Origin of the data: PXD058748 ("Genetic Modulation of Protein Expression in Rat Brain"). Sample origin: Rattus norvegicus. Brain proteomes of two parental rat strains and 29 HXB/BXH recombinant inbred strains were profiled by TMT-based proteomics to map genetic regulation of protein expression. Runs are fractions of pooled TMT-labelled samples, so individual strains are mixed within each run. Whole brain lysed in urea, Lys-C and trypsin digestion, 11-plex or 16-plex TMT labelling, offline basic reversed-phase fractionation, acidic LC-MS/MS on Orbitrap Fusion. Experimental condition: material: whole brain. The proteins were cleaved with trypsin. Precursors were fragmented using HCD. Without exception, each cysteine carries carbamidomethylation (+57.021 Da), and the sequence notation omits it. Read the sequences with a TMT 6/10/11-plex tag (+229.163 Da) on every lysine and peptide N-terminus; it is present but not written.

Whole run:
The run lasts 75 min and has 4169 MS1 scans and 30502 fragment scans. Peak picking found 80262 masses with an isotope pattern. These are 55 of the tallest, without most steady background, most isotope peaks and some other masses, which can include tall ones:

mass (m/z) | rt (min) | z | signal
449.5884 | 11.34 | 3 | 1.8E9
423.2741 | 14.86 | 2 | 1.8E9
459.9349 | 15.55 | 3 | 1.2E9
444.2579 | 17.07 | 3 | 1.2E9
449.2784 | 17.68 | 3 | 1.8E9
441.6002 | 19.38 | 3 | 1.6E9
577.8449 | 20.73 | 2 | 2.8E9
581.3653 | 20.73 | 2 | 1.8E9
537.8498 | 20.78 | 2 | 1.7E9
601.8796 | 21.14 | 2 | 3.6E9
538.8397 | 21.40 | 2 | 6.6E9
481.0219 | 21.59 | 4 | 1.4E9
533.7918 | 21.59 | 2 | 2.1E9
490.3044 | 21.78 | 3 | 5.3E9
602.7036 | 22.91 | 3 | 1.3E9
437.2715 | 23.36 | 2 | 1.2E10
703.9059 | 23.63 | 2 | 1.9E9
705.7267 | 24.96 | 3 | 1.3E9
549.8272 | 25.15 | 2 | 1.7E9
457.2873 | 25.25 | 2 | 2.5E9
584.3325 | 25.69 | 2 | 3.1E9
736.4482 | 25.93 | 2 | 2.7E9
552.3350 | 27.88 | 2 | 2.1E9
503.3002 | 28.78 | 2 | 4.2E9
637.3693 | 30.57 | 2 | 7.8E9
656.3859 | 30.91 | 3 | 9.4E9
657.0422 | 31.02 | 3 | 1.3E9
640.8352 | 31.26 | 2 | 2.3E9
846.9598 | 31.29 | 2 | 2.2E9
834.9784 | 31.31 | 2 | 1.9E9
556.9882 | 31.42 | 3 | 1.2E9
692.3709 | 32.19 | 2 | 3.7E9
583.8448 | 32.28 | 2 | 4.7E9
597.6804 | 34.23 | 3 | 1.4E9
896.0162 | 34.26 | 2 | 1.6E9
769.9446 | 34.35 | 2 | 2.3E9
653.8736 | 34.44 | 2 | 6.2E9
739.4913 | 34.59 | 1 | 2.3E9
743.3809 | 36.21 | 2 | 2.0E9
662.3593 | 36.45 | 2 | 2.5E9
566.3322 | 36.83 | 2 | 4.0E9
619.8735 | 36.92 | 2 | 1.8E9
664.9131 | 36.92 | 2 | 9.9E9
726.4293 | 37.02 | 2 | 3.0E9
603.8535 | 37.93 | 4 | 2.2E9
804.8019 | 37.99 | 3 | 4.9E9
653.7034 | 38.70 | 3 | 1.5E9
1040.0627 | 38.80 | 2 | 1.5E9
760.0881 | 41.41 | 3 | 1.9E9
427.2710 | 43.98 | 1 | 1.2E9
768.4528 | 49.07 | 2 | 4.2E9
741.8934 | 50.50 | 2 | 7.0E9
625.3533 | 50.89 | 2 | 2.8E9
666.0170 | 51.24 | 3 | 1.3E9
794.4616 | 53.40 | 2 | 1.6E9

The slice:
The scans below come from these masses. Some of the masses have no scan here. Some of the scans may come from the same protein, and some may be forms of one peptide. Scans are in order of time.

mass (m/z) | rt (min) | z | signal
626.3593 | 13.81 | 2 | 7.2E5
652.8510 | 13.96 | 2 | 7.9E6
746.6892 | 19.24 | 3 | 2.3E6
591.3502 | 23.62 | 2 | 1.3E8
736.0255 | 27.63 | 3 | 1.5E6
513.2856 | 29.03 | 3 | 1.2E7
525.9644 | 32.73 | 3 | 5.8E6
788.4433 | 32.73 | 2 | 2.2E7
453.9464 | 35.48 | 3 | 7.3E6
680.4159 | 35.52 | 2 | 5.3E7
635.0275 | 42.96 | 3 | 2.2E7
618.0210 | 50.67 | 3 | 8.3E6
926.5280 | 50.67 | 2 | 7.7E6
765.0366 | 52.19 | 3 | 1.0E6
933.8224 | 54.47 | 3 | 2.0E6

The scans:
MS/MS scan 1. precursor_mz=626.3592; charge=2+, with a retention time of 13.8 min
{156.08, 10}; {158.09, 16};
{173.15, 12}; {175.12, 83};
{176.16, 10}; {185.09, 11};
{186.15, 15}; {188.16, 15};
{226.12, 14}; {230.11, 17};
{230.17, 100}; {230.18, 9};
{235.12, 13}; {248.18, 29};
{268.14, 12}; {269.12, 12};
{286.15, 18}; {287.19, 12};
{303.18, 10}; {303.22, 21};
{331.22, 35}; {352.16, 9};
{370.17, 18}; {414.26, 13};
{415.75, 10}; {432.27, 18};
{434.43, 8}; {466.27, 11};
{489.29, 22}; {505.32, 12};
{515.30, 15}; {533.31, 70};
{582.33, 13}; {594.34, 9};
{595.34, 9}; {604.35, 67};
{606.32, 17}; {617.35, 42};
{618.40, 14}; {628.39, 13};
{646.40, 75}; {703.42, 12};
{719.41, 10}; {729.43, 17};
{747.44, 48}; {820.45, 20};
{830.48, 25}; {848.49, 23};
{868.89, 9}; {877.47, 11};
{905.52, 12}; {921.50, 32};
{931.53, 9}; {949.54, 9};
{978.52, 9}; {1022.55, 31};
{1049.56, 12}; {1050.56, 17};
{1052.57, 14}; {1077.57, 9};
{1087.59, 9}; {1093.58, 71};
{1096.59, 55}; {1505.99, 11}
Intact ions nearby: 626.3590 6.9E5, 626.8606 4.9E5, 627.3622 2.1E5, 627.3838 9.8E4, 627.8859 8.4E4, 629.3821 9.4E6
What each peak is: 158.09 -> y1-NH3, 175.12 -> y1, 230.11 -> internal TQ, 230.17 -> tag ion, 286.15 -> y2-NH3, 303.18 -> y2, 303.22 -> a1, 331.22 -> b1, 414.26 -> b2-H2O, 432.27 -> b2, 505.32 -> a3, 515.30 -> b3-H2O, 533.31 -> b3, 606.32 -> y5, 617.35 -> prec-H2O++, 618.40 -> a4, 628.39 -> b4-H2O, 646.40 -> b4, 719.41 -> y6, 729.43 -> b5-H2O, 747.44 -> b5, 820.45 -> y7, 830.48 -> b6-H2O, 848.49 -> b6, 921.50 -> y8, 931.53 -> b7-H2O, 949.54 -> b7
Interpretation: TTTLTTTQR
Confidence in the match: very high, 99%
Lower-ranked matches: none
Source protein: Kinesin heavy chain isoform 5C (Kif5c, P56536)

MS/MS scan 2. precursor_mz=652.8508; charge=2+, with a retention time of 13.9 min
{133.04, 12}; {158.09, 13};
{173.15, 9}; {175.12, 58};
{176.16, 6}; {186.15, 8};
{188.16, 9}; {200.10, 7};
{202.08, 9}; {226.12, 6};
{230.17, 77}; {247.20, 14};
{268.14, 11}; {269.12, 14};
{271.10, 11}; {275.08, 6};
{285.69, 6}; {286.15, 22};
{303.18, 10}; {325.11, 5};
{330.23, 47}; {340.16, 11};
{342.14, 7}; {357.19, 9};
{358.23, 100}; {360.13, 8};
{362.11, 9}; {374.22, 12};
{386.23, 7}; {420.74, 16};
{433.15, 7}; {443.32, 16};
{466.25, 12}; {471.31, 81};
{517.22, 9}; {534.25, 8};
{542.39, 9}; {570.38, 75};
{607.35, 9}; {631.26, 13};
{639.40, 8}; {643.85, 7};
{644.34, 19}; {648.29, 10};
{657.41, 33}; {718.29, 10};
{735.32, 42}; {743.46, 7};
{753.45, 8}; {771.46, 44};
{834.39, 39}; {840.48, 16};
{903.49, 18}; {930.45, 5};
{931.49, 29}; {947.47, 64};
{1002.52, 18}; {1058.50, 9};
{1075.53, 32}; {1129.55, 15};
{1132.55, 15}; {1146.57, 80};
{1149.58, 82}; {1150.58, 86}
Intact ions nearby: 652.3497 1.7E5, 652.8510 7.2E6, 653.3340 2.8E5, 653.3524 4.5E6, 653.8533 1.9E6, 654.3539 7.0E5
What each peak is: 133.04 -> C(cam) immonium, 158.09 -> y1-NH3, 175.12 -> y1, 200.10 -> internal AQ, 202.08 -> internal SN, 230.17 -> tag ion, 275.08 -> internal NC, 286.15 -> y2-NH3, 303.18 -> y2, 330.23 -> a1, 357.19 -> y3-NH3, 358.23 -> b1, 360.13 -> internal CAQ, 362.11 -> internal SNC, 374.22 -> y3, 433.15 -> internal SNCA, 443.32 -> a2, 471.31 -> b2, 517.22 -> y4-NH3, 534.25 -> y4, 542.39 -> a3, 570.38 -> b3, 631.26 -> y5-NH3, 639.40 -> b4-H2O, 643.85 -> prec-H2O++, 644.34 -> prec-NH3++, 648.29 -> y5, 657.41 -> b4, 718.29 -> y6-NH3, 735.32 -> y6, 743.46 -> a5, 753.45 -> b5-H2O, 771.46 -> b5, 834.39 -> y7, 903.49 -> a6, 930.45 -> y8-NH3, 931.49 -> b6, 947.47 -> y8, 1002.52 -> b7
Interpretation: QLVSNCAQR
Confidence in the match: very high, 99%
Lower-ranked matches: none
Source protein: G protein-coupled receptor kinase 6 (Grk6, P97711)

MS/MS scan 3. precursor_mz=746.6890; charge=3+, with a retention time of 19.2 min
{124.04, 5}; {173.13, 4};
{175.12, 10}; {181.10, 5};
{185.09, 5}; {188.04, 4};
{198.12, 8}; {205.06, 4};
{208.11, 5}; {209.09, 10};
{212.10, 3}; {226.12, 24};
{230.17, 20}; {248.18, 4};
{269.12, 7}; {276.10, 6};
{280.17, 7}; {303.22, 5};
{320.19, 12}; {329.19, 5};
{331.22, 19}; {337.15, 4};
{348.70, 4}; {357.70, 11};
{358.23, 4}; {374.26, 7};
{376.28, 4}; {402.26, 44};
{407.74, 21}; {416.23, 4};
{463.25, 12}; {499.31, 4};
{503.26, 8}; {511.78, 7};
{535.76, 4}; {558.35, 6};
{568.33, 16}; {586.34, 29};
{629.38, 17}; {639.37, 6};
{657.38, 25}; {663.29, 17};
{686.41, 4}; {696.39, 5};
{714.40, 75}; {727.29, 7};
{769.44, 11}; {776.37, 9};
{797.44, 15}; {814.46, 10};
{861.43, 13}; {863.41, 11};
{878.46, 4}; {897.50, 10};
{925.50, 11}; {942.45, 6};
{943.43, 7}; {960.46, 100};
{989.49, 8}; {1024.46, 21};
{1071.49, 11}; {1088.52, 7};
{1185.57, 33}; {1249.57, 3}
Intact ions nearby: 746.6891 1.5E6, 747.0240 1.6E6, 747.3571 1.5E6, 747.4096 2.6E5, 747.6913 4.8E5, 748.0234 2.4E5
What each peak is: 175.12 -> y1, 230.17 -> tag ion, 276.10 -> internal AGM[Oxidation], 303.22 -> a1, 329.19 -> y3-CH4SO, 331.22 -> b1, 374.26 -> a2, 402.26 -> b2, 416.23 -> y4-CH4SO, 499.31 -> b3, 503.26 -> y5-CH4SO, 558.35 -> a4, 568.33 -> b4-H2O, 586.34 -> b4, 629.38 -> a5, 639.37 -> b5-H2O, 657.38 -> b5, 663.29 -> y6-CH4SO, 686.41 -> a6, 696.39 -> b6-H2O, 714.40 -> b6, 727.29 -> y6, 776.37 -> y7-CH4SO, 797.44 -> b7-CH4SO, 861.43 -> b7, 863.41 -> y8-CH4SO, 925.50 -> b8-CH4SO, 960.46 -> y9-CH4SO, 989.49 -> b8, 1024.46 -> y9, 1088.52 -> y10-CH4SO, 1185.57 -> y11-CH4SO, 1249.57 -> y11
Interpretation: TAPSAGM[Oxidation]QPQPSLCSSAM[Oxidation]R
Confidence in the match: very high, 99%
Lower-ranked matches: none
Source protein: calcium/calmodulin-dependent protein kinase (Camk2g, F1M3F8)

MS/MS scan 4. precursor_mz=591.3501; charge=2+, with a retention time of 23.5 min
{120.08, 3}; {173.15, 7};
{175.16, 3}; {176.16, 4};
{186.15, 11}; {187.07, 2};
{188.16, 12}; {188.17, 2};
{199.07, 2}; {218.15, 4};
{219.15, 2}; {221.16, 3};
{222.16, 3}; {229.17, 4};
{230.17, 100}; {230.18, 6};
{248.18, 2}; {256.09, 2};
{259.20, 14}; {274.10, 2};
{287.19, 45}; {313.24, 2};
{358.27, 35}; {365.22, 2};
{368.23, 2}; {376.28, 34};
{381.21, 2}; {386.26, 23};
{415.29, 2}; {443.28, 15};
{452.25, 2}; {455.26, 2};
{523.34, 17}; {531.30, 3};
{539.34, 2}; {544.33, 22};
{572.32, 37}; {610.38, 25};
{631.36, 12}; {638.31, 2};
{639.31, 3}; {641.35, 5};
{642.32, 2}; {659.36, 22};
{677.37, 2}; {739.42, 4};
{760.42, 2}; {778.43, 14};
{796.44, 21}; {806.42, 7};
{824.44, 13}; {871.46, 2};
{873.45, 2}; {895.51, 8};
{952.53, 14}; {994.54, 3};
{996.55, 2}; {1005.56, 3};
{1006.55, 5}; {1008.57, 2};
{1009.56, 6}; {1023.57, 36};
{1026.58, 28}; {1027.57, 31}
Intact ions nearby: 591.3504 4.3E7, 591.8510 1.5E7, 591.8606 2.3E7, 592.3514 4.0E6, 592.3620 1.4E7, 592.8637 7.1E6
What each peak is: 120.08 -> F immonium, 187.07 -> internal GE, 230.17 -> tag ion, 256.09 -> internal GES-H2O, 259.20 -> a1, 274.10 -> internal GES, 287.19 -> b1, 358.27 -> a2, 376.28 -> y1, 386.26 -> b2, 415.29 -> a3, 443.28 -> b3, 523.34 -> y2, 544.33 -> a4, 572.32 -> b4, 610.38 -> y3, 631.36 -> a5, 641.35 -> b5-H2O, 659.36 -> b5, 739.42 -> y4, 778.43 -> y5-H2O, 796.44 -> y5, 806.42 -> b6, 895.51 -> y6
Interpretation: GVGESFK
Confidence in the match: very high, 99%
Lower-ranked matches: none
Source protein: Hypoxia up-regulated protein 1 (Hyou1, Q63617)

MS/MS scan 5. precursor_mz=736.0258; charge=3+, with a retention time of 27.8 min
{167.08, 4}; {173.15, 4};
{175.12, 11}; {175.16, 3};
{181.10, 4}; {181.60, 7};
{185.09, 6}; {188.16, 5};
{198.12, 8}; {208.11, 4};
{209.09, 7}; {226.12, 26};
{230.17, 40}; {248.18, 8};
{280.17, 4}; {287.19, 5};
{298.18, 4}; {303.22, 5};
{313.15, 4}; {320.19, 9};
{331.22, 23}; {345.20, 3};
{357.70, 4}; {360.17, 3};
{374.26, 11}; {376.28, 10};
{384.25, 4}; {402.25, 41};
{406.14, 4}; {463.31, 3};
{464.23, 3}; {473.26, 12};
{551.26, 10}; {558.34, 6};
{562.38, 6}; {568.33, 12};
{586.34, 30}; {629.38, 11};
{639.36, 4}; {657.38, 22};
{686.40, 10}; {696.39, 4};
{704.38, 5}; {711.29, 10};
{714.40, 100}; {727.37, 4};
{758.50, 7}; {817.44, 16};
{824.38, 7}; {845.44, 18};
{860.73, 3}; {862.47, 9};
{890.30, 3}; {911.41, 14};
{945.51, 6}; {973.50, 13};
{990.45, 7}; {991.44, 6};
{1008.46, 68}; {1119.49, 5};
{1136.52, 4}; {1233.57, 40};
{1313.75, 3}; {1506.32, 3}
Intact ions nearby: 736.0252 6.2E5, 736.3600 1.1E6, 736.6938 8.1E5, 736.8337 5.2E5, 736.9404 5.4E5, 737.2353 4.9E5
Relative to scan 3, the neutral mass is about 31.99 Da lighter. The peaks in common include scan 3's b1, b2, b4, b5, b6 and y1.
What each peak is: 167.08 -> internal PS-H2O, 175.12 -> y1, 185.09 -> internal PS, 198.12 -> internal QP-CO, 226.12 -> internal QP, 230.17 -> tag ion, 280.17 -> internal PSL-H2O, 298.18 -> internal PSL, 303.22 -> a1, 313.15 -> internal QPS, 331.22 -> b1, 360.17 -> y3-NH3, 374.26 -> a2, 384.25 -> b2-H2O, 402.25 -> b2, 406.14 -> internal CSSA, 464.23 -> y4, 551.26 -> y5, 558.34 -> a4, 568.33 -> b4-H2O, 586.34 -> b4, 629.38 -> a5, 639.36 -> b5-H2O, 657.38 -> b5, 686.40 -> a6, 696.39 -> b6-H2O, 711.29 -> y6, 714.40 -> b6, 817.44 -> a7, 824.38 -> y7, 845.44 -> b7, 911.41 -> y8, 945.51 -> a8, 973.50 -> b8, 990.45 -> y9-H2O, 991.44 -> y9-NH3, 1008.46 -> y9, 1119.49 -> y10-NH3, 1136.52 -> y10, 1233.57 -> y11
Interpretation: TAPSAGMQPQPSLCSSAMR
Confidence in the match: very high, 99%
Lower-ranked matches: none
Source protein: calcium/calmodulin-dependent protein kinase (Camk2g, F1M3F8)

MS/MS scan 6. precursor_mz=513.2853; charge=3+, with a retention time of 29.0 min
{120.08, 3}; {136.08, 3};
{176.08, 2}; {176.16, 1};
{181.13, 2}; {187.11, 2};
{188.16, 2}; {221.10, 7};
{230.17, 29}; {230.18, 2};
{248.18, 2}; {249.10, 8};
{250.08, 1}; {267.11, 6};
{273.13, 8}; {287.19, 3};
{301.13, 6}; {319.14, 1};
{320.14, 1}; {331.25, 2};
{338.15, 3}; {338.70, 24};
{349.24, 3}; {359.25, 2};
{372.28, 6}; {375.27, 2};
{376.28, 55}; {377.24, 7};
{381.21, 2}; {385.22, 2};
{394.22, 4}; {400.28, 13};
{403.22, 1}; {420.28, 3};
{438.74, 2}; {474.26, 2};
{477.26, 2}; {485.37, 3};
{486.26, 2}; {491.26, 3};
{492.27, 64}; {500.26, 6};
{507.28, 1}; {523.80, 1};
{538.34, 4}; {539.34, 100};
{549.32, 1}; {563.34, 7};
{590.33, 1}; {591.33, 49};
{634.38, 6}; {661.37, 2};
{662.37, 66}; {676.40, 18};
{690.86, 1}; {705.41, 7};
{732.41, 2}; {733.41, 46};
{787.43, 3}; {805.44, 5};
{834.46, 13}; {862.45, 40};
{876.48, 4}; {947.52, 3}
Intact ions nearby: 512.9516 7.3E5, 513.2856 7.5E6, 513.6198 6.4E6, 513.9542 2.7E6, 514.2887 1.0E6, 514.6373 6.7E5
What each peak is: 120.08 -> F immonium, 136.08 -> Y immonium, 230.17 -> tag ion, 249.10 -> internal EH-H2O, 267.11 -> internal EH, 273.13 -> internal HY-CO, 301.13 -> internal HY, 320.14 -> internal AEH-H2O, 338.15 -> internal AEH, 338.70 -> y3++, 349.24 -> a1, 359.25 -> y1-NH3, 376.28 -> y1, 377.24 -> b1, 394.22 -> y4-H2O++, 403.22 -> y4++, 438.74 -> y5++, 474.26 -> y6++, 492.27 -> b2, 500.26 -> b7++, 507.28 -> prec-H2O+++, 523.80 -> y7++, 539.34 -> y2, 563.34 -> a3, 591.33 -> b3, 634.38 -> a4, 662.37 -> b4, 676.40 -> y3, 705.41 -> a5, 733.41 -> b5, 787.43 -> y4-H2O, 805.44 -> y4, 834.46 -> a6, 862.45 -> b6, 876.48 -> y5, 947.52 -> y6
Interpretation: FDVAAEHYK
Confidence in the match: very high, 99%
Lower-ranked matches: none
Source protein: G-protein-signaling modulator 1 (Gpsm1, Q9R080)

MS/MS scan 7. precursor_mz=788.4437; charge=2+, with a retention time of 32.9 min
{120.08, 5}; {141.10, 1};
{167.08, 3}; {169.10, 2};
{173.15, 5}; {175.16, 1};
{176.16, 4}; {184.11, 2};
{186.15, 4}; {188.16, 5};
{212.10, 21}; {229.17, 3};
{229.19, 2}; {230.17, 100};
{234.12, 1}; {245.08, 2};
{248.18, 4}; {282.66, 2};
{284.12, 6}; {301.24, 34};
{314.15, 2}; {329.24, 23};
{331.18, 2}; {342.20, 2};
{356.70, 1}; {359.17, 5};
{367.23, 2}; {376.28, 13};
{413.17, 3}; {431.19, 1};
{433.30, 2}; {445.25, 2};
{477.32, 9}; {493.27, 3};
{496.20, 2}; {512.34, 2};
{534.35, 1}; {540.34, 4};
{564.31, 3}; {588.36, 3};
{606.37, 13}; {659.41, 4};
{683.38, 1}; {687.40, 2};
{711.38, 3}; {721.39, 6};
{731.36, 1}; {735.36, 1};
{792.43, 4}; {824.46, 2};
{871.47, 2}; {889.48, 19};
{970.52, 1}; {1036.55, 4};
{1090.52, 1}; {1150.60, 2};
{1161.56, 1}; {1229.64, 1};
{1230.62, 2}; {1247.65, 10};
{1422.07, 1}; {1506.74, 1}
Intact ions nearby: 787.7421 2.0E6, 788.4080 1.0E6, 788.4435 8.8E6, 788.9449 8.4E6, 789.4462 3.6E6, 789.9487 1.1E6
What each peak is: 120.08 -> F immonium, 141.10 -> internal PA-CO, 169.10 -> internal PA, 184.11 -> internal PN-CO, 212.10 -> internal PN, 230.17 -> tag ion, 245.08 -> internal DE, 284.12 -> internal PAD, 301.24 -> a1, 329.24 -> b1, 359.17 -> internal PNF, 376.28 -> y1, 413.17 -> internal PADE, 431.19 -> internal FPAD, 445.25 -> y6++, 477.32 -> y2, 512.34 -> a3, 540.34 -> b3, 588.36 -> y3-H2O, 606.37 -> y3, 659.41 -> a4, 687.40 -> b4, 721.39 -> y4, 792.43 -> y5, 871.47 -> y6-H2O, 889.48 -> y6, 970.52 -> b7, 1036.55 -> y7, 1150.60 -> y8, 1229.64 -> y9-H2O, 1230.62 -> y9-NH3, 1247.65 -> y9
Interpretation: VPNFPADETK
Confidence in the match: very high, 99%
Lower-ranked matches: none
Source protein: Glutamine--tRNA ligase (Qars1, Q66H61)

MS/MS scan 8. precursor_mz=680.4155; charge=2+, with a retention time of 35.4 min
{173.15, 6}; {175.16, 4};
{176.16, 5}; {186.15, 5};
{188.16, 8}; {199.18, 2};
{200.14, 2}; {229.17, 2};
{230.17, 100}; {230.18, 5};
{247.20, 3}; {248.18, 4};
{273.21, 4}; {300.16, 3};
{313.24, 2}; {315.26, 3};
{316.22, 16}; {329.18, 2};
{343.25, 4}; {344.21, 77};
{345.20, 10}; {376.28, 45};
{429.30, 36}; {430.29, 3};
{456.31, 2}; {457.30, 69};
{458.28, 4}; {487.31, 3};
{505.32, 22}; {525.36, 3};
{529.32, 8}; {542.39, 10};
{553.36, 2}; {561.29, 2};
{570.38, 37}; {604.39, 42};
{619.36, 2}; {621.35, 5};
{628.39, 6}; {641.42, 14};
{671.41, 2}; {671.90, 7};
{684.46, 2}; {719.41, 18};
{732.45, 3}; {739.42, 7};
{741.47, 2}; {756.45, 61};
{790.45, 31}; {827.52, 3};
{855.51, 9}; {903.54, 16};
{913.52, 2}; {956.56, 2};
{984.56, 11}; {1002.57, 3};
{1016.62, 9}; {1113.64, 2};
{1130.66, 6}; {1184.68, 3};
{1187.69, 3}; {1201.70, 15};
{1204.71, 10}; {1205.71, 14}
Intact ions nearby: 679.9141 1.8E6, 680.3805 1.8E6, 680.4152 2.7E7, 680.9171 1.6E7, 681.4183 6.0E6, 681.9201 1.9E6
What each peak is: 230.17 -> tag ion, 300.16 -> internal IAD, 316.22 -> a1, 344.21 -> b1, 376.28 -> y1, 429.30 -> a2, 457.30 -> b2, 487.31 -> y2-H2O, 505.32 -> y2, 542.39 -> a3, 553.36 -> b3-NH3, 570.38 -> b3, 604.39 -> y3, 641.42 -> b4, 671.41 -> prec-H2O++, 671.90 -> prec-NH3++, 719.41 -> y4, 739.42 -> b5-NH3, 756.45 -> b5, 790.45 -> y5, 827.52 -> a6, 855.51 -> b6, 903.54 -> y6, 956.56 -> a7, 984.56 -> b7, 1016.62 -> y7
Interpretation: NLIADVEK
Confidence in the match: very high, 99%
Lower-ranked matches: none
Source protein: ELMO domain containing 1 (Elmod1, A0A8I6GJG9)

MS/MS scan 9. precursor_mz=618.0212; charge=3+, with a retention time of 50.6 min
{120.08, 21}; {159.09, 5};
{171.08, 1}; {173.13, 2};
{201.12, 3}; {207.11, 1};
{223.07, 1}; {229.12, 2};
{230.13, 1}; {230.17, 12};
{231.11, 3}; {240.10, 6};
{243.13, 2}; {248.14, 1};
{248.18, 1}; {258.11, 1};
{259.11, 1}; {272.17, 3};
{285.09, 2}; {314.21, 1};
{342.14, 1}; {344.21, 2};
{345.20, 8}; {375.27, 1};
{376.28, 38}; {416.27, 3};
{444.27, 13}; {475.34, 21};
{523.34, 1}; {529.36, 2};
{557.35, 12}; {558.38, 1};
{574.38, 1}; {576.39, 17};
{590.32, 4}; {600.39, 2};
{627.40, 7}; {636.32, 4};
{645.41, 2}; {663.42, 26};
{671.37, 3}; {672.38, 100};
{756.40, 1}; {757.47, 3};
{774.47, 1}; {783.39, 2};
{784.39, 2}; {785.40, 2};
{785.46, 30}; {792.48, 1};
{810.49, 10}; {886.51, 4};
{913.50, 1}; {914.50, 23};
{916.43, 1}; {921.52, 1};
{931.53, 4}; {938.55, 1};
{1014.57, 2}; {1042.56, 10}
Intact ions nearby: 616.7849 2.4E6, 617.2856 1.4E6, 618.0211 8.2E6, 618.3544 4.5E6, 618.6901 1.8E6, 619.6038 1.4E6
What each peak is: 120.08 -> F immonium, 173.13 -> internal TV-CO, 201.12 -> internal TV, 229.12 -> internal LD, 230.17 -> tag ion, 240.10 -> internal EQ-H2O, 243.13 -> internal IE, 258.11 -> internal EQ, 345.20 -> b1, 376.28 -> y1, 416.27 -> a2, 444.27 -> b2, 475.34 -> y2, 529.36 -> a3, 557.35 -> b3, 558.38 -> y3-H2O, 576.39 -> y3, 645.41 -> y4-H2O, 663.42 -> y4, 672.38 -> b4, 757.47 -> a5, 785.46 -> b5, 792.48 -> y5-H2O, 810.49 -> y5, 886.51 -> a6, 914.50 -> b6, 921.52 -> y6-NH3, 938.55 -> y6, 1014.57 -> a7, 1042.56 -> b7
Interpretation: DVLDIEQFSTVK
Confidence in the match: very high, 99%
Lower-ranked matches: none
Source protein: G protein-coupled receptor kinase 6 (Grk6, P97711) (or a close relative)

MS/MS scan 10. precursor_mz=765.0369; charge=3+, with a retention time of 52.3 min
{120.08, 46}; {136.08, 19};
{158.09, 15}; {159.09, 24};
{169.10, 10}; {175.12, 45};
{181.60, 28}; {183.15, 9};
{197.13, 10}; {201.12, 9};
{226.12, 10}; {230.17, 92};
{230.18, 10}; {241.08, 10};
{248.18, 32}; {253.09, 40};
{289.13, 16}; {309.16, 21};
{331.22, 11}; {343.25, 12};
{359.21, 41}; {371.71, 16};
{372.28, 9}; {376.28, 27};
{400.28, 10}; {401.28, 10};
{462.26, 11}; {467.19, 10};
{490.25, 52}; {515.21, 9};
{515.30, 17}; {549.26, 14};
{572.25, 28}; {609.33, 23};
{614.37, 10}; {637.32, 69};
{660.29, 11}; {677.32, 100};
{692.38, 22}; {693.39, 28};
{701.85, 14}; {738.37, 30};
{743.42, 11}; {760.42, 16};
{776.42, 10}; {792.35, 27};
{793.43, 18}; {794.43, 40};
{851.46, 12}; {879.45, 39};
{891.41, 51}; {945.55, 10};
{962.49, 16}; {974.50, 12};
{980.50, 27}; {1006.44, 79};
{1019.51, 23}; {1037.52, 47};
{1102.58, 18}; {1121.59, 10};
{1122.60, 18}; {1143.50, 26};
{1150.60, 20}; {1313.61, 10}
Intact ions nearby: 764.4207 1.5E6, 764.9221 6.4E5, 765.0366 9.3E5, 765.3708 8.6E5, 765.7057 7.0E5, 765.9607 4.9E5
What each peak is: 120.08 -> F immonium, 158.09 -> y1-NH3, 159.09 -> W immonium, 175.12 -> y1, 230.17 -> tag ion, 253.09 -> internal HD, 289.13 -> y2-NH3, 331.22 -> a1, 359.21 -> b1, 462.26 -> a2, 467.19 -> internal HDVD, 490.25 -> b2, 549.26 -> y4, 572.25 -> y9++, 609.33 -> a3, 637.32 -> b3, 660.29 -> y5-NH3, 677.32 -> y5, 701.85 -> b10++, 792.35 -> y6, 851.46 -> a5, 879.45 -> b5, 891.41 -> y7, 962.49 -> b6-H2O, 980.50 -> b6, 1006.44 -> y8, 1019.51 -> b7-H2O, 1037.52 -> b7, 1122.60 -> a8, 1143.50 -> y9, 1150.60 -> b8, 1313.61 -> y11
Interpretation: EMFEITGLHDVDQGWMR
Confidence in the match: very high, 99%
Lower-ranked matches: none
Source protein: Chitinase domain-containing protein 1 (Chid1, A0JPQ9)

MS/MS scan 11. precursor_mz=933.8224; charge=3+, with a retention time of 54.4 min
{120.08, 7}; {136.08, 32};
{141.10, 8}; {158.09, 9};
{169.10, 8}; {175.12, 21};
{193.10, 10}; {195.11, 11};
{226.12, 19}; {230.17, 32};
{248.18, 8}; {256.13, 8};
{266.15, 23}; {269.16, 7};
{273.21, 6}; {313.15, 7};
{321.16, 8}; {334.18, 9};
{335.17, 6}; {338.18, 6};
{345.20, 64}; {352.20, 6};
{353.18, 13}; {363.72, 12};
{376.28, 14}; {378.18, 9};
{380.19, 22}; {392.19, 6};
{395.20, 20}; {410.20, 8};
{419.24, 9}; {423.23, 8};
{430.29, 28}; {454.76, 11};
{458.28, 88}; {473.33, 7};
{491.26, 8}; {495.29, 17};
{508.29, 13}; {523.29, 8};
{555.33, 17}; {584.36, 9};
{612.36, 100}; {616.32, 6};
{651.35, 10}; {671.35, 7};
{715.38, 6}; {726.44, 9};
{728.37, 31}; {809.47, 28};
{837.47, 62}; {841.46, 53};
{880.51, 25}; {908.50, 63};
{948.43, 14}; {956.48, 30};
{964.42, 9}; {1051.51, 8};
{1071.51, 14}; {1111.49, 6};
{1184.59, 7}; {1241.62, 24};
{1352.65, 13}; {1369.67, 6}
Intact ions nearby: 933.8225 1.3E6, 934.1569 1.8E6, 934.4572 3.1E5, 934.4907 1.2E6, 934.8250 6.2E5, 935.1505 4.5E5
What each peak is: 136.08 -> Y immonium, 141.10 -> internal AP-CO, 158.09 -> y1-NH3, 169.10 -> internal AP, 175.12 -> y1, 195.11 -> internal PP, 226.12 -> internal PQ, 230.17 -> tag ion, 256.13 -> internal PAS, 266.15 -> internal APP, 313.15 -> internal PASG, 321.16 -> y2-NH3, 334.18 -> internal IGY, 338.18 -> y2, 345.20 -> b1, 353.18 -> internal PPAS, 378.18 -> y3-NH3, 380.19 -> internal PGPQ, 395.20 -> y3, 410.20 -> internal PPASG, 430.29 -> a2, 458.28 -> b2, 491.26 -> y4-NH3, 508.29 -> y4, 523.29 -> internal PPASGL, 555.33 -> b3, 584.36 -> a4, 612.36 -> b4, 671.35 -> y5, 728.37 -> y6, 809.47 -> a6, 837.47 -> b6, 841.46 -> y7, 880.51 -> a7, 908.50 -> b7, 956.48 -> y8, 1071.51 -> y9, 1184.59 -> y10, 1241.62 -> y11, 1352.65 -> y12-NH3, 1369.67 -> y12
Interpretation: DLPGPQAPPASGLQGLDDIGYIGYR
Confidence in the match: very high, 99%
Lower-ranked matches: none
Source protein: Rho GTPase activating protein 23 (Arhgap23, F1M2D4)

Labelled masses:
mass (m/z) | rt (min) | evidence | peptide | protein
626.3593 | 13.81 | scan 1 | TTTLTTTQR | Kif5c
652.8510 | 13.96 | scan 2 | QLVSNCAQR | Grk6
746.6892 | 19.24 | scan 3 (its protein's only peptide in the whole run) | TAPSAGM[Oxidation]QPQPSLCSSAM[Oxidation]R | Camk2g (rests on one peptide)
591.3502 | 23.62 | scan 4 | GVGESFK | Hyou1
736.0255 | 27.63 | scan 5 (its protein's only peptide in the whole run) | TAPSAGMQPQPSLCSSAMR | Camk2g (rests on one peptide)
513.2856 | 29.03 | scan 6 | FDVAAEHYK | Gpsm1
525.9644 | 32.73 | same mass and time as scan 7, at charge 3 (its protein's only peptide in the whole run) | VPNFPADETK | Qars1 (rests on one peptide)
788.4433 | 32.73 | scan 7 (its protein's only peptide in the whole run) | VPNFPADETK | Qars1 (rests on one peptide)
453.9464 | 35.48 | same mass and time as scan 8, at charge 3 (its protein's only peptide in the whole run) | NLIADVEK | Elmod1 (rests on one peptide)
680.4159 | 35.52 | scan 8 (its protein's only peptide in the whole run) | NLIADVEK | Elmod1 (rests on one peptide)
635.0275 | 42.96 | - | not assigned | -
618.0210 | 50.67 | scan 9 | DVLDIEQFSTVK | Grk6 (or a close relative)
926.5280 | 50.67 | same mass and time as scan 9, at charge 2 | DVLDIEQFSTVK | Grk6 (or a close relative)
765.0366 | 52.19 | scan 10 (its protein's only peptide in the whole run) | EMFEITGLHDVDQGWMR | Chid1 (rests on one peptide)
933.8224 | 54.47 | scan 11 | DLPGPQAPPASGLQGLDDIGYIGYR | Arhgap23

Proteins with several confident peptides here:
- Scans 2 and 9: 2 peptides of G protein-coupled receptor kinase 6 (Grk6, P97711). These scans cover residues 124-132 and 476-487 of its 576 residues. 1 of the peptides could also come from a close relative.